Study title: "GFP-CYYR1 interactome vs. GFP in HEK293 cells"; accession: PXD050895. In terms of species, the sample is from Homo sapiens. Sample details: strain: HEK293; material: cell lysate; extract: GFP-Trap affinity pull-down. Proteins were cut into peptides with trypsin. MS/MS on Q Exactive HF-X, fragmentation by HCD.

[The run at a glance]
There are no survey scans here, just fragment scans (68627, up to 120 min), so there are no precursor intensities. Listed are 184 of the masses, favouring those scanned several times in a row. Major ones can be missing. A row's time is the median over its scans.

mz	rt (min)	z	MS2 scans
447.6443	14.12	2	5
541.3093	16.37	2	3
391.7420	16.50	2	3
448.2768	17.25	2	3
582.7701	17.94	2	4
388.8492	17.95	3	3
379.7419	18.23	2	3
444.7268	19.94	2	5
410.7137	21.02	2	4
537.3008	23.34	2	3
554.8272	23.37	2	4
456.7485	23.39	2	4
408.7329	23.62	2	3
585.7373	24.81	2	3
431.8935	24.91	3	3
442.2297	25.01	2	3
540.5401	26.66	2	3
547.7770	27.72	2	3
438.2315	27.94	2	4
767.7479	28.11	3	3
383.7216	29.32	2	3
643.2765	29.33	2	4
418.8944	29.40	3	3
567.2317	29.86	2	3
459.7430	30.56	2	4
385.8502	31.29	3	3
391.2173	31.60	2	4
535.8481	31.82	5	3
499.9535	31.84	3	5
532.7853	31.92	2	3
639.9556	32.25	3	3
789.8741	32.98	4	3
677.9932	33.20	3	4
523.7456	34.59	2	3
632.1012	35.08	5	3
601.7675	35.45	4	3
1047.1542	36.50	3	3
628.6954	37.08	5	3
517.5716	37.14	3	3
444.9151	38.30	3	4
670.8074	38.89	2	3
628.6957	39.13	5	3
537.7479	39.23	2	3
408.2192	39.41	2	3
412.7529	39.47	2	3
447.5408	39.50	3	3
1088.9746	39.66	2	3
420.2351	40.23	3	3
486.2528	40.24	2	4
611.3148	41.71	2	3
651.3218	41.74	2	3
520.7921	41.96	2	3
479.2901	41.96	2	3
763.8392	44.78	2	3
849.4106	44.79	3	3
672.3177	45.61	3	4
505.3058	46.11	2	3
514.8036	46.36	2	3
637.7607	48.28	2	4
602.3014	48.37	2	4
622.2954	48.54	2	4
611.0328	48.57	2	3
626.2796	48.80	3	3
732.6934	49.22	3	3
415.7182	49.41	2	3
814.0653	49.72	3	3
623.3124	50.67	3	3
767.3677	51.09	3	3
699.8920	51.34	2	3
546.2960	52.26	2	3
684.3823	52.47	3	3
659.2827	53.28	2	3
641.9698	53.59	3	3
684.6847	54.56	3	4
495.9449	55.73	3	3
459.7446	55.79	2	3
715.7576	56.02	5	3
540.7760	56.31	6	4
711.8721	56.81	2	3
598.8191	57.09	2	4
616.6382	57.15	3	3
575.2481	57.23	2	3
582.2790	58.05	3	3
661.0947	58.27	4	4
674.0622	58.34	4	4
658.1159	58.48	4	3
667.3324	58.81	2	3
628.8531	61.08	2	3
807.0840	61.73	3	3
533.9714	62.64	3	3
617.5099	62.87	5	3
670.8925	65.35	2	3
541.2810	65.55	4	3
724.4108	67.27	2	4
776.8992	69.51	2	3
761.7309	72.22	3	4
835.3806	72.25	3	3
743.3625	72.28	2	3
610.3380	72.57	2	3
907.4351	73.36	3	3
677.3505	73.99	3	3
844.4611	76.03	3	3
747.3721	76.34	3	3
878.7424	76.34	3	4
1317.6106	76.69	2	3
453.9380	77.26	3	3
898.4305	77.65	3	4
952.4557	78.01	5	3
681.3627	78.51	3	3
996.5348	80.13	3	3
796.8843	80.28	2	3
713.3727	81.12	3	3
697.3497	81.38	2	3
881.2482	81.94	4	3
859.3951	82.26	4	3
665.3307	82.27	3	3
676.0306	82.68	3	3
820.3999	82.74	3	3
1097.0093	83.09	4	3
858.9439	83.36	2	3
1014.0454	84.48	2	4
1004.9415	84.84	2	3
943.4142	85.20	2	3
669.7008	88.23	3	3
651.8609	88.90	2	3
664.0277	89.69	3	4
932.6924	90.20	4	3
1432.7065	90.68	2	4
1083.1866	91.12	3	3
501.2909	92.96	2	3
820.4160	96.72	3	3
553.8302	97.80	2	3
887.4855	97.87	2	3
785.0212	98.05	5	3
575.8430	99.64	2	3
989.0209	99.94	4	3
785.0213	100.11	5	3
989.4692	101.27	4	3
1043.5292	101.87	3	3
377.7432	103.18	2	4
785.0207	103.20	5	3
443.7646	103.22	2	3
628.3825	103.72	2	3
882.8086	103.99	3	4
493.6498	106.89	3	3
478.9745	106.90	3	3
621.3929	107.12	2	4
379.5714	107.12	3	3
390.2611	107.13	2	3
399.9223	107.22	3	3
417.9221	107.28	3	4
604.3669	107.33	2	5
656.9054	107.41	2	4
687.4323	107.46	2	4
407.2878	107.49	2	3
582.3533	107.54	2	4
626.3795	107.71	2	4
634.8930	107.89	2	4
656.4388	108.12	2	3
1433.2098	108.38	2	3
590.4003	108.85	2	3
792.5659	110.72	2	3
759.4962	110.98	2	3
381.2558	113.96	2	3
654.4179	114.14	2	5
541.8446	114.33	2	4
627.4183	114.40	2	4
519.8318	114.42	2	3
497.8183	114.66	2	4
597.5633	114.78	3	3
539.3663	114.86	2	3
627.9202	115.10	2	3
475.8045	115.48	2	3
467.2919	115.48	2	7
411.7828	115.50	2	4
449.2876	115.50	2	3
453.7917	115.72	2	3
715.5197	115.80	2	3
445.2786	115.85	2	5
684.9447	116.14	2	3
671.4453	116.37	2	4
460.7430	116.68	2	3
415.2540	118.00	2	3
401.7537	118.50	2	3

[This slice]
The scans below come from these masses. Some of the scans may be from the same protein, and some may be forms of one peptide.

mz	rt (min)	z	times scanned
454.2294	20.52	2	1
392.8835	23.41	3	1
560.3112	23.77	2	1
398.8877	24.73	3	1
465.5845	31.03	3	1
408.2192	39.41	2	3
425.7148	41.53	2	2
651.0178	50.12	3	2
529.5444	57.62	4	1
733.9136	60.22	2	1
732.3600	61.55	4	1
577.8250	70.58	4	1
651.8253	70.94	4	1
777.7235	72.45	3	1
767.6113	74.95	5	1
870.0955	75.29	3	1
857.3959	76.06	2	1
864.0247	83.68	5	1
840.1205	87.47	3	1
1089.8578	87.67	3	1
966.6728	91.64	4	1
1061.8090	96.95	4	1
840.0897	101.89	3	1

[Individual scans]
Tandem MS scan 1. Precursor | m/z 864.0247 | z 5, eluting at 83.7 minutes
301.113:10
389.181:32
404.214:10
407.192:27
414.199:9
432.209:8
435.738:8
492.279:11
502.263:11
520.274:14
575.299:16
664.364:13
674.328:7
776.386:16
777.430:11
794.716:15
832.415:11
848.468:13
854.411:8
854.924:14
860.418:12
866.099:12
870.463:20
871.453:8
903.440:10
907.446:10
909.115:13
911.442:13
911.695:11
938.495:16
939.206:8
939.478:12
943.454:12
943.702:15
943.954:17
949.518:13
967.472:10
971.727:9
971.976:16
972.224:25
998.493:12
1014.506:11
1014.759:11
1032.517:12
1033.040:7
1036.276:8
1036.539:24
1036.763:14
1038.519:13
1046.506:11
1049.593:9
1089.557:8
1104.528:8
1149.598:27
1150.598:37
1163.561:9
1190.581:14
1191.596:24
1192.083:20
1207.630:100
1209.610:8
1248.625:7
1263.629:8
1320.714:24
Putative peptide: SSSGLLEWESKSDALETLGFLNHYQMKNPNGPYPYTLK at M+1 (tentative) or SSSGLLEWESKSDALETLGFLN(+0.98)HYQMKNPNGPYPYTLK (speculative) or SSSGLLEWESKSDALETLGFLNHYQ(+0.98)MKNPNGPYPYTLK (speculative)
Protein: Heterogeneous nuclear ribonucleoprotein L (HNRNPL, P14866)
Annotated peaks (first sequence): 938.495 y8; 1149.598 y10; 575.299 y10 2+; 1263.629 y11; 907.446 y15 2+; 1089.557 y18 2+; 1191.596 y20 2+; 794.716 y20 3+; 832.415 y21 3+; 866.099 y22 3+; 909.115 y23 3+; 432.209 b5; 674.328 b7; 860.418 b8; 967.472 b18 2+; 301.113 b4-H2O; 414.199 b5-H2O; 404.214 a5; 1150.598 y10 iso1

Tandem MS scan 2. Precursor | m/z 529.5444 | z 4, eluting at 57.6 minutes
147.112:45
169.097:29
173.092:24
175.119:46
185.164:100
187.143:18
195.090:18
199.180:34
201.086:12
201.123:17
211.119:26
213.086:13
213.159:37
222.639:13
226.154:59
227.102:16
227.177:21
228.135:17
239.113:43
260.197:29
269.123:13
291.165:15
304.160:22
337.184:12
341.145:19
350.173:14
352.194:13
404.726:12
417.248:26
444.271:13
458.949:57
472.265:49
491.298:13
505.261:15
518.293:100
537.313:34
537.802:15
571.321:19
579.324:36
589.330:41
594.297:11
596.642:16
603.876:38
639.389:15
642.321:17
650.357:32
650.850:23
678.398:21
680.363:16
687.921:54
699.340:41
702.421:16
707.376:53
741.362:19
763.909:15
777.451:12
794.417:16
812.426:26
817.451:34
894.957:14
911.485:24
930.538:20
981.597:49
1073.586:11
Putative peptide: LLKGIDRYNPENLATLER (firm)
Protein: Eukaryotic translation initiation factor 3 subunit K (EIF3K, Q9UBQ5)
Annotated peaks: 175.119 y1; 304.160 y2; 417.248 y3; 518.293 y4; 589.330 y5; 702.421 y6; 227.177 b2; 537.313 b9 2+; 650.357 b11 2+; 707.376 b12 2+; 763.909 b13 2+; 571.321 y5-H2O; 199.180 a2; 341.145 NPE internal

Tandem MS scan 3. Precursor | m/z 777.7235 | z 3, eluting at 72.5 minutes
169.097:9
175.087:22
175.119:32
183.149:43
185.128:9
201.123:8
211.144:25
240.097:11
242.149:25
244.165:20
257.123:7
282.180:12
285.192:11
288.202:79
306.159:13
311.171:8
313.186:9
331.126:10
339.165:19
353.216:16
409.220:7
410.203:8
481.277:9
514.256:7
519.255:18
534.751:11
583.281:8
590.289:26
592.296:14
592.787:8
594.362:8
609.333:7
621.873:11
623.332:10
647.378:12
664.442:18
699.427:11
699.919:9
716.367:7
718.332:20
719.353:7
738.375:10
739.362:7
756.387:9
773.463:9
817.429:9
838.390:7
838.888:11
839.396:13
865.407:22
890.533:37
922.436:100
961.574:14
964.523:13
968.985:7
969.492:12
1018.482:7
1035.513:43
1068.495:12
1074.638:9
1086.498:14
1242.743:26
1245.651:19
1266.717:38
Putative peptide: QQVASLETNDPILGFQATNER (firm)
Protein: NudC domain-containing protein 1 (NUDCD1, Q96RS6)
Annotated peaks: 175.119 y1; 519.255 y4; 590.289 y5; 865.407 y7; 922.436 y8; 1035.513 y9; 1245.651 y11; 623.332 y11 2+; 257.123 b2; 514.256 b5; 756.387 b7; 1086.498 b10; 1018.482 y9-NH3; 240.097 b2-NH3; 339.165 b3-NH3; 409.220 b4-H2O; 410.203 b4-NH3; 609.333 b6-H2O; 738.375 b7-H2O; 739.362 b7-NH3; 1068.495 b10-H2O; 331.126 TND internal

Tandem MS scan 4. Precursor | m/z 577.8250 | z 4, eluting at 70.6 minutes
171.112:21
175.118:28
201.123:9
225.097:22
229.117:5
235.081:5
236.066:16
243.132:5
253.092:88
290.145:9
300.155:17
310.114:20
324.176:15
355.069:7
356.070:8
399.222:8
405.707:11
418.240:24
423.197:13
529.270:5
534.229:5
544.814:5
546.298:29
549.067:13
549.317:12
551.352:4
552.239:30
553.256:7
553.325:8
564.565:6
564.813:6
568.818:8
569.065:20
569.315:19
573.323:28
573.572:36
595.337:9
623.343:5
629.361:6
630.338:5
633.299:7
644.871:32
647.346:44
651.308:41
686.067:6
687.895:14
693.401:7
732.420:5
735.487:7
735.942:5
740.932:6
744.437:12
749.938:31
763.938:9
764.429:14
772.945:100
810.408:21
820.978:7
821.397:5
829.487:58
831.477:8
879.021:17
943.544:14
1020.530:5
Putative peptide: DHGLEVLGLVRVPLYTQKDR (firm)
Protein: Tudor-interacting repair regulator protein (NUDT16L1, Q9BRJ7)
Annotated peaks: 175.118 y1; 290.145 y2; 418.240 y3; 546.298 y4; 647.346 y5; 324.176 y5 2+; 810.408 y6; 405.707 y6 2+; 687.895 y11 2+; 744.437 y12 2+; 772.945 y13 2+; 829.487 y14 2+; 553.325 y14 3+; 879.021 y15 2+; 943.544 y16 2+; 629.361 y16 3+; 686.067 y18 3+; 549.067 y19 4+; 253.092 b2; 310.114 b3; 423.197 b4; 552.239 b5; 651.308 b6; 595.337 b11 2+; 644.871 b12 2+; 693.401 b13 2+; 749.938 b14 2+; 831.477 b15 2+; 529.270 y4-NH3; 763.938 y13-H2O 2+; 764.429 y13-NH3 2+; 820.978 y14-NH3 2+; 235.081 b2-H2O; 534.229 b5-H2O; 633.299 b6-H2O; 740.932 b14-H2O 2+; 225.097 a2; 573.323 p-H2O 4+; 573.572 p-NH3 4+; 171.112 GL internal; 201.123 EV-CO internal; 229.117 EV internal; 243.132 LE internal; 300.155 GLE internal; 399.222 GLEV internal; 549.317 y19 4+ iso1

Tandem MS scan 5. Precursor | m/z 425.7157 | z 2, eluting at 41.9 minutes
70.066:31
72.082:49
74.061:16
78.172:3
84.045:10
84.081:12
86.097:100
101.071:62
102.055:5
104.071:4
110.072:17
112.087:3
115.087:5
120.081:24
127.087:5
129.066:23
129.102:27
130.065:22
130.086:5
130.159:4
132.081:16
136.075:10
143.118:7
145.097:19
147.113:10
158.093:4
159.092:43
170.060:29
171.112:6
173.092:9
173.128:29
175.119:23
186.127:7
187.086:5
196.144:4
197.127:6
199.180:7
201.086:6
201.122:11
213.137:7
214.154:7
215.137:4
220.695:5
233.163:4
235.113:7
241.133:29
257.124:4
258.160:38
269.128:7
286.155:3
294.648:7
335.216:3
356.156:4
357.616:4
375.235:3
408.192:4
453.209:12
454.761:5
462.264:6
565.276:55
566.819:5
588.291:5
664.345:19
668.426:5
Putative peptide: WVCSSLR (firm)
Protein: Fatty acid synthase (FASN, P49327)
Annotated peaks: 175.119 y1; 375.235 y3; 462.264 y4; 565.276 y5; 664.345 y6; 286.155 b2; 158.093 y1-NH3; 258.160 a2; 72.082 immonium V; 86.097 immonium L/I; 112.087 immonium R-NH3; 159.092 immonium W

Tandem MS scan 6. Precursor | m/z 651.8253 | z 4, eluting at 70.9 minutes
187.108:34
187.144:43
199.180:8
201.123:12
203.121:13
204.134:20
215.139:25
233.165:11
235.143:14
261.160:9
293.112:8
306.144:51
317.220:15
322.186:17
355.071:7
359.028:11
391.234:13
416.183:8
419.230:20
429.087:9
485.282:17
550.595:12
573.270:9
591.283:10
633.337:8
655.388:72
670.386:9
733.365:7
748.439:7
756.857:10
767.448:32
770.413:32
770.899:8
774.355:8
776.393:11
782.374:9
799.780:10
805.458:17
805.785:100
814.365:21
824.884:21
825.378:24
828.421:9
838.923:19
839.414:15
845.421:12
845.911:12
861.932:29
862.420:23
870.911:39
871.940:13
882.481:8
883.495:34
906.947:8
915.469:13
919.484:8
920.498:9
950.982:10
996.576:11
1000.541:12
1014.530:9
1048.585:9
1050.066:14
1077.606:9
Putative peptide: QGLYELSASN(+0.98)FELHVAQGDHFIK (tentative) or QGLYELSASNFELHVAQ(+0.98)GDHFIK (speculative)
Protein: Thioredoxin domain-containing protein 5 (TXNDC5, Q8NBS9), if the peptide is right
Annotated peaks (first sequence): 204.134 y3 2+; 915.469 y8; 1014.530 y9; 770.899 y13 2+; 828.421 y14 2+; 871.940 y15 2+; 950.982 y17 2+; 591.283 b5; 862.420 b8; 845.421 b15 2+; 782.374 b21 3+; 573.270 b5-H2O; 774.355 b7-NH3

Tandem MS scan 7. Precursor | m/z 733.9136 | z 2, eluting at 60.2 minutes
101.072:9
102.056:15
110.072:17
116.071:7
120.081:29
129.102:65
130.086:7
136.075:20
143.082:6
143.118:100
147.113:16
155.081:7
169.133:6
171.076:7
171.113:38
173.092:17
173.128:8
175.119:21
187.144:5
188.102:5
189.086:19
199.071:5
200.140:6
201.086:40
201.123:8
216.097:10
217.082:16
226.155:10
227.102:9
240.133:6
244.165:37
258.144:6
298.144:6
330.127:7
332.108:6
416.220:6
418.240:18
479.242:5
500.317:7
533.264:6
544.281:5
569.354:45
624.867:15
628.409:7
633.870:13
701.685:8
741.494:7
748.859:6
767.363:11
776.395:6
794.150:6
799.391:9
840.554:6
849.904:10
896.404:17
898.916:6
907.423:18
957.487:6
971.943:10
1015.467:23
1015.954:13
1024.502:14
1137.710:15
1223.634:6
Putative peptide: AEEPEAVLKGAKPK (firm)
Protein: Fatty acid synthase (FASN, P49327)
Annotated peaks: 147.113 y1; 244.165 y2; 500.317 y5; 628.409 y6; 741.494 y7; 840.554 y8; 1137.710 y11; 569.354 y11 2+; 633.870 y12 2+; 201.086 b2; 330.127 b3; 129.102 y1-H2O; 130.086 y1-NH3; 226.155 y2-H2O; 624.867 y12-H2O 2+; 173.092 a2; 102.056 immonium E

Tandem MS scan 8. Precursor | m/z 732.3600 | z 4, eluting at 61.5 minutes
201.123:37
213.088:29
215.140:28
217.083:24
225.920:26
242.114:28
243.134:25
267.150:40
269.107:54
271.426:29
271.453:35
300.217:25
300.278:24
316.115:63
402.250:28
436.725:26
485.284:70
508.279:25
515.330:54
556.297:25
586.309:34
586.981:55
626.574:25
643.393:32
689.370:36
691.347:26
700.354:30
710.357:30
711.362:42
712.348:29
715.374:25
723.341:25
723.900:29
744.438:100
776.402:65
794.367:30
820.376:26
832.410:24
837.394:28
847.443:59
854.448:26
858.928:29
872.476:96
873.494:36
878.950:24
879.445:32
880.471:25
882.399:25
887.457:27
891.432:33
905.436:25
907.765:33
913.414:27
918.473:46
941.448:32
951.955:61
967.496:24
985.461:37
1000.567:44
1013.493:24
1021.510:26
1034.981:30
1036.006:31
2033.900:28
Putative peptide: ADEASELACPTPKEDGLAQQQTQLNLR (good)
Protein: Fatty acid synthase (FASN, P49327)
Annotated peaks: 402.250 y3; 515.330 y4; 643.393 y5; 744.438 y6; 1000.567 y8; 847.443 y23 3+; 316.115 b3; 556.297 y9-NH3 2+

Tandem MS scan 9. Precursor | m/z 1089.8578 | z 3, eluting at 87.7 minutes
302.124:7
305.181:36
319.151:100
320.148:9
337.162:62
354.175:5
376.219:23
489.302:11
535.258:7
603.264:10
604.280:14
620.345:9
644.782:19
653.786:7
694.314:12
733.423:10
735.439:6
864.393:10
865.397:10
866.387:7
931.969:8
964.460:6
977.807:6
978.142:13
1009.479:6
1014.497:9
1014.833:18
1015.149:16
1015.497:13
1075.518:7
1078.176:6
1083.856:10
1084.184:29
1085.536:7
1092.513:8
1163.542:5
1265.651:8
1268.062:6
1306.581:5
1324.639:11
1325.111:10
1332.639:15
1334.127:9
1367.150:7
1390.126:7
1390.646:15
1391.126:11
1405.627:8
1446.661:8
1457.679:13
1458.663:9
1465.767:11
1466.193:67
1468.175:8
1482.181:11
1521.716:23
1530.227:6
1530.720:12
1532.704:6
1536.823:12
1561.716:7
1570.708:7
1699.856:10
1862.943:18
Putative peptide: HAQPTCP(+15.99)GAQLCTVYYASLNFRD(-18.01)IMLATGK (speculative)
Protein: Fatty acid synthase (FASN, P49327), if the peptide is right
Annotated peaks: 305.181 y3; 376.219 y4; 489.302 y5; 620.345 y6; 733.423 y7; 1367.150 y25 2+; 1466.193 y27 2+; 977.807 y27 3+; 1530.227 y28 2+; 337.162 b3; 535.258 b5; 1268.062 b23 2+; 1324.639 b24 2+; 1390.126 b25 2+; 1446.661 b26 2+; 1482.181 b27 2+; 1532.704 b28 2+; 1014.497 y18-NH3 2+; 1457.679 y27-NH3 2+; 1521.716 y28-NH3 2+; 319.151 b3-H2O; 603.264 b12-H2O 2+; 1306.581 b13-H2O; 653.786 b13-H2O 2+; 1405.627 b14-H2O; 866.387 b16-H2O 2+; 1083.856 p-H2O 3+; 1084.184 p-NH3 3+; 978.142 y27 3+ iso1; 1530.720 y28 2+ iso1

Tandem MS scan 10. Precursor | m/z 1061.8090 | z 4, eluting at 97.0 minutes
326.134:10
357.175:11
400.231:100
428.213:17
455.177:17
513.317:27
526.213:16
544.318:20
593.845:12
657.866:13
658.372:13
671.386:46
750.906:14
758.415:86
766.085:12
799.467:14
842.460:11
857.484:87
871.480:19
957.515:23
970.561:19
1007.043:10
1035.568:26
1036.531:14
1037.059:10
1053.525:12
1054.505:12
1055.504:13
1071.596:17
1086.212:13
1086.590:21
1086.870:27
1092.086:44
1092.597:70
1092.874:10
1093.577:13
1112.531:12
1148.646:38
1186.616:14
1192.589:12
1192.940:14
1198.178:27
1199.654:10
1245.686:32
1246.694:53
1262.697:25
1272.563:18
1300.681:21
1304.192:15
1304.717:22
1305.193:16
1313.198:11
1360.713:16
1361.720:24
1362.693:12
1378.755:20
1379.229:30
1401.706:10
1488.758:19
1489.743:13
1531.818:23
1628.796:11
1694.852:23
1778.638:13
Putative peptide: RRHEGLPGLAVQWGAIGDVGILVETMSTNDTIVSGTLPQR (firm)
Protein: Fatty acid synthase (FASN, P49327)
Annotated peaks: 400.231 y3; 513.317 y4; 671.386 y6; 758.415 y7; 857.484 y8; 970.561 y9; 1071.596 y10; 1300.681 y12; 1401.706 y13; 1488.758 y14; 544.318 b10 2+; 593.845 b11 2+; 657.866 b12 2+; 750.906 b13 2+; 871.480 b16 2+; 957.515 b18 2+; 1007.043 b19 2+; 1035.568 b20 2+; 1092.086 b21 2+; 1148.646 b22 2+; 766.085 b22 3+; 1198.178 b23 2+; 1262.697 b24 2+; 1313.198 b25 2+; 1378.755 b26 2+; 1304.192 b25-H2O 2+; 1304.717 b25-NH3 2+; 357.175 AIGD internal; 658.372 b12 2+ iso1; 1092.597 b21 2+ iso1

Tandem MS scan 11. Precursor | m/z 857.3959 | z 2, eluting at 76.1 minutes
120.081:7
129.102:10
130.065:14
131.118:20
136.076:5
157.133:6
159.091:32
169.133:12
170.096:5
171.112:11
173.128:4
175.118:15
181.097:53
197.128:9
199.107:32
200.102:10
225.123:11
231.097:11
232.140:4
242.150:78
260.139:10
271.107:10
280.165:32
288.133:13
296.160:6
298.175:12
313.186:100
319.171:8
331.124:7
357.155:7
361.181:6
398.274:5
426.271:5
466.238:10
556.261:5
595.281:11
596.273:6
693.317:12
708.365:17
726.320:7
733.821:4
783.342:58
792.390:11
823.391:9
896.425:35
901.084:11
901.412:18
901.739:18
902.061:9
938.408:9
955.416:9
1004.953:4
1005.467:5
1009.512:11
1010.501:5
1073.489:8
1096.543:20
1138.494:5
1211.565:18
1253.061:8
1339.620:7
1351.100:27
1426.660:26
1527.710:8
Putative peptide: WTSQDSLLGMEFSGR (firm)
Protein: Fatty acid synthase (FASN, P49327)
Annotated peaks: 175.118 y1; 232.140 y2; 319.171 y3; 466.238 y4; 595.281 y5; 726.320 y6; 783.342 y7; 896.425 y8; 1009.512 y9; 1096.543 y10; 1211.565 y11; 1339.620 y12; 1426.660 y13; 1527.710 y14; 288.133 b2; 357.155 b3-H2O; 260.139 a2; 331.124 SQD internal; 120.081 immonium F; 159.091 immonium W

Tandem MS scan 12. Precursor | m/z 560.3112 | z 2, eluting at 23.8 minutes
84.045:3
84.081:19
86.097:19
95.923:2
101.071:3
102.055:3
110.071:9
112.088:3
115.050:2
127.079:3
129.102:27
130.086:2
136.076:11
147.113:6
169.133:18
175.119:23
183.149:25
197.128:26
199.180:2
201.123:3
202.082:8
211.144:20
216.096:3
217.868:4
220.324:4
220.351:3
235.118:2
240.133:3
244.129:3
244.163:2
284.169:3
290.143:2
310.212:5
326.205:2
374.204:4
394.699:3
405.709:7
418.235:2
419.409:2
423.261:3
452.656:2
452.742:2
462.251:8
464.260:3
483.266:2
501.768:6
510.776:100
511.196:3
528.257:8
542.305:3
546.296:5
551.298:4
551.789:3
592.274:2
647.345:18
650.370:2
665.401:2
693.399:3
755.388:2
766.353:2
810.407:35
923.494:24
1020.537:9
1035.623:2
Against scan 4, this peptide measures about 1188.66 Da lighter. Shared peaks include scan 4's y1, y2, y3, y4, y5, y6 and y6 2+.
Putative peptide: VPLYTQKDR (firm)
Protein: Tudor-interacting repair regulator protein (NUDT16L1, Q9BRJ7)
Annotated peaks: 175.119 y1; 290.143 y2; 418.235 y3; 546.296 y4; 647.345 y5; 810.407 y6; 405.709 y6 2+; 923.494 y7; 462.251 y7 2+; 1020.537 y8; 510.776 y8 2+; 197.128 b2; 310.212 b3; 501.768 y8-H2O 2+; 169.133 a2; 551.298 p-H2O 2+; 551.789 p-NH3 2+; 183.149 PL-CO internal; 211.144 PL internal; 244.129 KD internal; 374.204 PLY internal; 84.045 immonium Q-NH3; 84.081 immonium K-NH3; 86.097 immonium L/I; 101.071 immonium Q; 112.088 immonium R-NH3; 136.076 immonium Y

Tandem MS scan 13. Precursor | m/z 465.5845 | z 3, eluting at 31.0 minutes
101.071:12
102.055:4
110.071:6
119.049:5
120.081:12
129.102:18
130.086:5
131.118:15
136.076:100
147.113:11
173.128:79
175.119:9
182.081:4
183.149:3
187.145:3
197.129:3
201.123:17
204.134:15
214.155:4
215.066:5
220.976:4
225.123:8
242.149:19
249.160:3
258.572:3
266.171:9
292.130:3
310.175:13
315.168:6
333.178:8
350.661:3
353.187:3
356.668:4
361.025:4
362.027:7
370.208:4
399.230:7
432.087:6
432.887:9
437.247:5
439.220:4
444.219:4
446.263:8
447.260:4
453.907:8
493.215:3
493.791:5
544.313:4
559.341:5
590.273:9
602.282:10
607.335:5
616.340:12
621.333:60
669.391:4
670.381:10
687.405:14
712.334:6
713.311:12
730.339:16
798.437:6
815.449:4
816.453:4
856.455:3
Putative peptide: YSGTLNLDRVTR (firm)
Protein: Fatty acid synthase (FASN, P49327)
Annotated peaks: 175.119 y1; 266.171 y4 2+; 437.247 y7 2+; 493.791 y8 2+; 544.313 y9 2+; 616.340 y11 2+; 315.168 y5-NH3 2+; 856.455 y7-NH3; 607.335 y11-H2O 2+; 136.076 immonium Y
Probably mixed in: IQQIIEGK (2+), giving 147.113 y1; 204.134 y2; 242.149 b2; 333.178 y3; 370.208 b3; 446.263 y4; 559.341 y5; 687.405 y6

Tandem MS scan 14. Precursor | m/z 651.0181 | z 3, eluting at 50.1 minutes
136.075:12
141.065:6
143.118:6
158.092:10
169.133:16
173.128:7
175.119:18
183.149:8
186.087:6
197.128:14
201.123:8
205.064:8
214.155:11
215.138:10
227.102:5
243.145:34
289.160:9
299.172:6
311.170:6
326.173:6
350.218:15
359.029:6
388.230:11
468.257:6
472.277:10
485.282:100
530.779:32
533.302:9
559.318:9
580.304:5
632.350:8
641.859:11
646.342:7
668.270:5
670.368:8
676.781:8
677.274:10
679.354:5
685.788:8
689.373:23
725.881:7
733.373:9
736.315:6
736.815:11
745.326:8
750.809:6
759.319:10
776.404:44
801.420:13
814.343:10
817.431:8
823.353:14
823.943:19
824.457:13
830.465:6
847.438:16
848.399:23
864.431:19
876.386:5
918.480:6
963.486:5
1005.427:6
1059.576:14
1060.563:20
Putative peptide: LVHPIEGSTTVFHSLASR (good)
Protein: Fatty acid synthase (FASN, P49327)
Annotated peaks: 175.119 y1; 533.302 y5; 670.368 y6; 817.431 y7; 801.420 y15 2+; 580.304 y16 3+; 350.218 b3; 158.092 y1-NH3

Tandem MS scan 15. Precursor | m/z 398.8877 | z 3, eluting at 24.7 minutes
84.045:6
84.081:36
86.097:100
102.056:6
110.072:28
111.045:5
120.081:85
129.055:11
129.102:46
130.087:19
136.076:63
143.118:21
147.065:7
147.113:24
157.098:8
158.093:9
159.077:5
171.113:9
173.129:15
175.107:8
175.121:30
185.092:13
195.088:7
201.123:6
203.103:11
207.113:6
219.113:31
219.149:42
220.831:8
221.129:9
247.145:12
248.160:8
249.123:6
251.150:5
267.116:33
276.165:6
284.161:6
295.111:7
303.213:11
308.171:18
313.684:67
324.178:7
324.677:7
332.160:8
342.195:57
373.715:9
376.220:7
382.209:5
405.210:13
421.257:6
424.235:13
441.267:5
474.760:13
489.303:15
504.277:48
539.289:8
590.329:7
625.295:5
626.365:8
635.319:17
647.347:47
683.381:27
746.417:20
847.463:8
Putative peptide: VFTTVGSAEKR (firm)
Protein: Fatty acid synthase (FASN, P49327)
Annotated peaks: 175.121 y1; 303.213 y2; 590.329 y5; 647.347 y6; 324.178 y6 2+; 746.417 y7; 373.715 y7 2+; 847.463 y8; 424.235 y8 2+; 474.760 y9 2+; 247.145 b2; 158.093 y1-NH3; 539.289 y10-H2O 2+; 219.149 a2; 84.045 immonium E-H2O; 84.081 immonium K-NH3; 102.056 immonium E; 120.081 immonium F

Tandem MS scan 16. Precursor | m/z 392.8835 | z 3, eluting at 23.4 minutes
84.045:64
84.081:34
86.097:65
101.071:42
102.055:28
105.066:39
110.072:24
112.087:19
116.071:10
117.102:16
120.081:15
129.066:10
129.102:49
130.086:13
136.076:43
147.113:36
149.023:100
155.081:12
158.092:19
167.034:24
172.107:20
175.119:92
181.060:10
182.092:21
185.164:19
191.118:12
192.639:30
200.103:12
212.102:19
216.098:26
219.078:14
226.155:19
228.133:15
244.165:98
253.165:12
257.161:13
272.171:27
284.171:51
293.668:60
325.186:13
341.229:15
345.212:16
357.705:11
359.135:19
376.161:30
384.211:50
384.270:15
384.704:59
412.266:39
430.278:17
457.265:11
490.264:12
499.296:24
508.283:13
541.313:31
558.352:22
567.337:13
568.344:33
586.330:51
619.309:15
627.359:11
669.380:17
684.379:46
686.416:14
Putative peptide: LRAAEQYTPK (firm)
Protein: Fatty acid synthase (FASN, P49327)
Annotated peaks: 147.113 y1; 244.165 y2; 345.212 y3; 508.283 y4; 341.229 b3; 412.266 b4; 541.313 b5; 129.102 y1-H2O; 130.086 y1-NH3; 226.155 y2-H2O; 490.264 y4-H2O; 619.309 y5-NH3; 253.165 b2-NH3; 384.270 a4; 84.045 immonium E-H2O; 84.081 immonium K-NH3; 86.097 immonium L/I; 101.071 immonium Q; 102.055 immonium E; 112.087 immonium R-NH3; 136.076 immonium Y

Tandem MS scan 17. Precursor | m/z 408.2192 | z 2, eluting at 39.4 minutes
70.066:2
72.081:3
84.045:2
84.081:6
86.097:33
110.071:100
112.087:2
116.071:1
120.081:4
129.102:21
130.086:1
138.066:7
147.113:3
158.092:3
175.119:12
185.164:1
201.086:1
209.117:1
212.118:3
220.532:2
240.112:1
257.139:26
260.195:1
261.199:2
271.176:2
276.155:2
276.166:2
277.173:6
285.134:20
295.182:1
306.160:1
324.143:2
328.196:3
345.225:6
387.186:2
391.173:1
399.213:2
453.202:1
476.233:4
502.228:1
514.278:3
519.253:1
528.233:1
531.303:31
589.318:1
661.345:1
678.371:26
Putative peptide: RPNCGIR (good)
Protein: Isoform 1 of Zinc finger protein 747 (ZNF747, Q9BV97-1) (or a close relative)
Annotated peaks: 175.119 y1; 345.225 y3; 528.233 b5; 158.092 y1-NH3; 271.176 y2-NH3; 328.196 y3-NH3; 453.202 b4-H2O; 399.213 p-H2O 2+; 70.066 immonium P; 86.097 immonium L/I; 112.087 immonium R-NH3

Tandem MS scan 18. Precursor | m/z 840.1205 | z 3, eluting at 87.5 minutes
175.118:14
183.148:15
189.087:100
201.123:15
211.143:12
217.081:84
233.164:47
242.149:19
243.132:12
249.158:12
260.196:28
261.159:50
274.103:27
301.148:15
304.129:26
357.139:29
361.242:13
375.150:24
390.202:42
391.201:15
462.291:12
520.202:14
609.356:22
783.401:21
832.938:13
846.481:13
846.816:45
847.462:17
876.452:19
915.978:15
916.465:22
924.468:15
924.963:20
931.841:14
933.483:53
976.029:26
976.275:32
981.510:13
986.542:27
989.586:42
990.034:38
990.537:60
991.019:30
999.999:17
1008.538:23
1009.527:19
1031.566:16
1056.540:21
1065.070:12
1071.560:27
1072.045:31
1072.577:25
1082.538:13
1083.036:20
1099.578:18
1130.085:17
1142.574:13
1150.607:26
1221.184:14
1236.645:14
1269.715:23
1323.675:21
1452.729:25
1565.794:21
Putative peptide: FLEIGKFDLSQNHPLGMAIFLK (good)
Protein: Fatty acid synthase (FASN, P49327)
Annotated peaks: 260.196 y2; 989.586 y9; 915.978 y16 2+; 1008.538 y18 2+; 1065.070 y19 2+; 261.159 b2; 390.202 b3; 1150.607 b10; 999.999 b18 2+; 1056.540 b19 2+; 1130.085 b20 2+; 933.483 b8-NH3; 233.164 a2
Probably mixed in: SEGTYLNSVIESHTEFIFTTIK (3+), giving 217.081 b2; 274.103 b3; 361.242 y3; 375.150 b4; 462.291 y4; 609.356 y5; 1452.729 y12

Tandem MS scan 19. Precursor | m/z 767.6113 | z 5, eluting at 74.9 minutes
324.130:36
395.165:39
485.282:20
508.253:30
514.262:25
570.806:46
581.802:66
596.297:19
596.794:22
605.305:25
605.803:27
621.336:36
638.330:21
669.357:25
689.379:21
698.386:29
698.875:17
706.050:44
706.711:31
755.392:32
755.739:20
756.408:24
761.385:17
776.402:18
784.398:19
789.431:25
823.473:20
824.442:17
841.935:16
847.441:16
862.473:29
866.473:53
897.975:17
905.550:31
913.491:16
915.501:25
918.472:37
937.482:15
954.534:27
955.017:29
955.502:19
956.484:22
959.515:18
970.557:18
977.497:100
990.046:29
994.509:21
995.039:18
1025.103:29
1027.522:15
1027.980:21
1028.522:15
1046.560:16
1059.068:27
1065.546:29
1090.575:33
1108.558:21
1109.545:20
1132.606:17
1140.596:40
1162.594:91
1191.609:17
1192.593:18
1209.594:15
Putative peptide: unassigned
Some peaks fit a peptide that may have been co-isolated: DAHALIYKDLPFETLEVEAK (3+), giving 324.130 b3; 395.165 b4; 508.253 b5; 621.336 b6; 784.398 b7; 789.431 y7; 918.472 y8; 1027.522 b9; 1065.546 y9; 1162.594 y10

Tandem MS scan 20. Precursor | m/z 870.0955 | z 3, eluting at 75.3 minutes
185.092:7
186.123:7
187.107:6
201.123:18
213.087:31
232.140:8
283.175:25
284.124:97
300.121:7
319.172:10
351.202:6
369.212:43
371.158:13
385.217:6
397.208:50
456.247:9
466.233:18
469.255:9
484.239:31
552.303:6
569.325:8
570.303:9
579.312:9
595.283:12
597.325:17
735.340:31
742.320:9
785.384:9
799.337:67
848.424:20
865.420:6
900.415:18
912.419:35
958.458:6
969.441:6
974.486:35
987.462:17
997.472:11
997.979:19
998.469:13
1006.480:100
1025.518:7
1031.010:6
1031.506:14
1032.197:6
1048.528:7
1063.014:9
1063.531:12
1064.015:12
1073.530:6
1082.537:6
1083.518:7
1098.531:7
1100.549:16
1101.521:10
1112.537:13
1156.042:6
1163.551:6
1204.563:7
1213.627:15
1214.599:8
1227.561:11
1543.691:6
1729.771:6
Against scan 11, the neutral mass is about 894.49 Da heavier. Shared peaks include that scan's y2, y3, y4 and y5.
Putative peptide: LSPDAIPGKWTSQDSLLGM(+15.99)EFSGR (firm)
Protein: Fatty acid synthase (FASN, P49327)
Annotated peaks: 232.140 y2; 319.172 y3; 466.233 y4; 595.283 y5; 742.320 y6; 799.337 y7; 912.419 y8; 1025.518 y9; 1112.537 y10; 1227.561 y11; 1543.691 y14; 1729.771 y15; 1006.480 y18 2+; 1063.014 y19 2+; 1098.531 y20 2+; 1156.042 y21 2+; 1204.563 y22 2+; 201.123 b2; 484.239 b5; 597.325 b6; 735.340 y7-CH4SO; 848.424 y8-CH4SO; 997.472 y18-H2O 2+; 997.979 y18-NH3 2+; 579.312 b6-H2O; 1048.528 b10-NH3; 456.247 a5; 569.325 a6; 185.092 SP internal; 186.123 GK internal; 213.087 PD internal; 283.175 PGK internal; 284.124 PDA internal; 300.121 SPD internal; 371.158 SPDA internal; 397.208 PDAI internal; 469.255 PGKW internal; 570.303 PGKWT internal

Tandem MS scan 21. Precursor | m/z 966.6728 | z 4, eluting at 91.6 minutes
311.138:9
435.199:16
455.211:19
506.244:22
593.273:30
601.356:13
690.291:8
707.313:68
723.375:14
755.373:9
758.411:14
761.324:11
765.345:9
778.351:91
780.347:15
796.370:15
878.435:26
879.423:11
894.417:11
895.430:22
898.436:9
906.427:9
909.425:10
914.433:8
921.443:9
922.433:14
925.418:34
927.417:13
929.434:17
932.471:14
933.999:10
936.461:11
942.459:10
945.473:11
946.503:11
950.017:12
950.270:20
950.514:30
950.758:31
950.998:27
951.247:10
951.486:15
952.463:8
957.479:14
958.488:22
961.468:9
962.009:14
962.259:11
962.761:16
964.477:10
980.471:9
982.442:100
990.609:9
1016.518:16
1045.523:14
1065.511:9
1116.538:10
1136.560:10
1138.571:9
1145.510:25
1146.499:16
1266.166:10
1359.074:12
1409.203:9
Putative peptide: EACPELDYFVVFSSVSCGRGN(+0.98)AGQSNYGFANSAMER (speculative) or EACPELDYFVVFSSVSCGRGNAGQSN(+0.98)YGFANSAMER (speculative) or EACPELDYFVVFSSVSCGRGNAGQ(+0.98)SNYGFANSAMER (speculative)
Protein: Fatty acid synthase (FASN, P49327), if the peptide is right
Annotated peaks (first sequence): 435.199 y3; 506.244 y4; 593.273 y5; 707.313 y6; 778.351 y7; 925.418 y8; 982.442 y9; 1145.510 y10; 690.291 y6-NH3; 761.324 y7-NH3; 455.211 PELD internal; 765.345 PELDYF internal

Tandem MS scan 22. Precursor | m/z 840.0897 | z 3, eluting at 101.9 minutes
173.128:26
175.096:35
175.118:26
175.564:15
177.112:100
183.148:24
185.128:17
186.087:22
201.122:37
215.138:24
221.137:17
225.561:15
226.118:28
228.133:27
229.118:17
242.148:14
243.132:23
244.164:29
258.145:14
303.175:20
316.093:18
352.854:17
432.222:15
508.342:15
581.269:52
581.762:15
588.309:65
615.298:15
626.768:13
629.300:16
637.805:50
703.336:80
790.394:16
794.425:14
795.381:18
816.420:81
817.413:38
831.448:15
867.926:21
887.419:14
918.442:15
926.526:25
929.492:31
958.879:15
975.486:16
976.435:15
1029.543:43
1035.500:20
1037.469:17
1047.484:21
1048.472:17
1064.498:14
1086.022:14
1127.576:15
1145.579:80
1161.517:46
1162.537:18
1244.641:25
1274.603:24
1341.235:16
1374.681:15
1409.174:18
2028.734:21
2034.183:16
Putative peptide: NADALRNYENLVDTLLDGVEQR (firm)
Protein: Proteasome activator complex subunit 4 (PSME4, Q14997)
Annotated peaks: 175.118 y1; 303.175 y2; 432.222 y3; 588.309 y5; 703.336 y6; 816.420 y7; 1145.579 y10; 1244.641 y11; 186.087 b2; 918.442 b8; 1047.484 b9; 1161.517 b10; 581.269 b10 2+; 1274.603 b11; 637.805 b11 2+; 795.381 b14 2+; 1127.576 y10-H2O; 629.300 b11-NH3 2+; 1035.500 b19-NH3 2+; 185.128 AL internal; 201.122 LD-CO internal; 215.138 TL internal; 228.133 NL internal; 229.118 LD internal

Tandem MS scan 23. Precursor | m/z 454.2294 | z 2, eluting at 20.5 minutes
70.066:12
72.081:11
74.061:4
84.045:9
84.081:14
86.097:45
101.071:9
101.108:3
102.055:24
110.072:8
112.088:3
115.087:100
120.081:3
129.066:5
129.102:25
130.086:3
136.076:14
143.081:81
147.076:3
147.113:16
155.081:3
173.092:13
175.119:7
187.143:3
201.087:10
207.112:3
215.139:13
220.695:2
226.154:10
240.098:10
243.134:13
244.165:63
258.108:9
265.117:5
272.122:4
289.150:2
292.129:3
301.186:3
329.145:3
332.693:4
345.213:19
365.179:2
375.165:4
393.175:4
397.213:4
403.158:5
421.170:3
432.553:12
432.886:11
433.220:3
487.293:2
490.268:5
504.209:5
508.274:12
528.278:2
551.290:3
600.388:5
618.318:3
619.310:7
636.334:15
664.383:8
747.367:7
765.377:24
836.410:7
Relative to scan 16, the neutral mass is about 269.18 Da lighter. Recurring here: that scan's y1, y2, y3 and y4. Moved by the same mass: that scan's b4 to 143.081 (b2 here), b5 to 272.122 (b3 here).
Putative peptide: AAEQYTPK (firm)
Protein: Fatty acid synthase (FASN, P49327)
Annotated peaks: 147.113 y1; 244.165 y2; 345.213 y3; 508.274 y4; 636.334 y5; 765.377 y6; 836.410 y7; 143.081 b2; 272.122 b3; 129.102 y1-H2O; 130.086 y1-NH3; 226.154 y2-H2O; 490.268 y4-H2O; 618.318 y5-H2O; 619.310 y5-NH3; 747.367 y6-H2O; 115.087 a2; 173.092 AE-CO internal; 201.087 AE internal; 240.098 EQ-H2O internal; 258.108 EQ internal; 265.117 YT internal; 292.129 QY internal; 329.145 AEQ internal; 375.165 QYT-H2O internal; 393.175 QYT internal; 403.158 EQY-H2O internal; 421.170 EQY internal; 70.066 immonium P; 74.061 immonium T; 84.045 immonium E-H2O; 84.081 immonium K-NH3; 101.071 immonium Q; 101.108 immonium K; 102.055 immonium E; 136.076 immonium Y

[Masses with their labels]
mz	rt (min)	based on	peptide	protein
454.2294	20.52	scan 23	AAEQYTPK	FASN
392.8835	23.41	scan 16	LRAAEQYTPK	FASN
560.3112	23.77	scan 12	VPLYTQKDR	NUDT16L1
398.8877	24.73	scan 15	VFTTVGSAEKR	FASN
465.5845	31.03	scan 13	YSGTLNLDRVTR	FASN
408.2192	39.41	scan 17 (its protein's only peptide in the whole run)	RPNCGIR	ZNF747 (or a close relative) (rests on one peptide)
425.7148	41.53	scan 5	WVCSSLR	FASN
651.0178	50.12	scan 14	LVHPIEGSTTVFHSLASR	FASN
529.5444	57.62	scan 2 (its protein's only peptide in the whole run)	LLKGIDRYNPENLATLER	EIF3K (rests on one peptide)
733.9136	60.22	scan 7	AEEPEAVLKGAKPK	FASN
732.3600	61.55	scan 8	ADEASELACPTPKEDGLAQQQTQLNLR	FASN
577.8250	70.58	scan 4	DHGLEVLGLVRVPLYTQKDR	NUDT16L1
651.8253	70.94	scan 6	QGLYELSASN(+0.98)FELHVAQGDHFIK (uncertain)	TXNDC5, if the peptide is right
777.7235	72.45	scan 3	QQVASLETNDPILGFQATNER	NUDCD1
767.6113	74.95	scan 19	not assigned	-
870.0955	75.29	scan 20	LSPDAIPGKWTSQDSLLGM(+15.99)EFSGR	FASN
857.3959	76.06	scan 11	WTSQDSLLGMEFSGR	FASN
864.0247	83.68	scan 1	SSSGLLEWESKSDALETLGFLNHYQMKNPNGPYPYTLK at M+1 (modification uncertain)	HNRNPL
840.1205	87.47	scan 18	FLEIGKFDLSQNHPLGMAIFLK	FASN
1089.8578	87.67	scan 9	HAQPTCP(+15.99)GAQLCTVYYASLNFRD(-18.01)IMLATGK (only a guess)	FASN, if the peptide is right
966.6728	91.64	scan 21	EACPELDYFVVFSSVSCGRGN(+0.98)AGQSNYGFANSAMER (only a guess)	FASN, if the peptide is right
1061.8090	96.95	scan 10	RRHEGLPGLAVQWGAIGDVGILVETMSTNDTIVSGTLPQR	FASN
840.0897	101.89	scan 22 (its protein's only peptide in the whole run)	NADALRNYENLVDTLLDGVEQR	PSME4 (rests on one peptide)

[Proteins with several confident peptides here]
- Scans 4 and 12: 2 peptides of Tudor-interacting repair regulator protein (NUDT16L1, Q9BRJ7). These scans cover residues 134-153 of its 211 residues.
- Scans 5, 7, 8, 10, 11, 13, 14, 15, 16, 18, 20 and 23: 12 peptides of Fatty acid synthase (FASN, P49327). These scans cover residues 1546-1552, 1583-1606, 1695-1705, 1766-1787, 1858-1871, 1996-2007, 2048-2087, 2194-2220, 2246-2263 and 2427-2436 of its 2511 residues. Scans 9 and 21 may belong here too.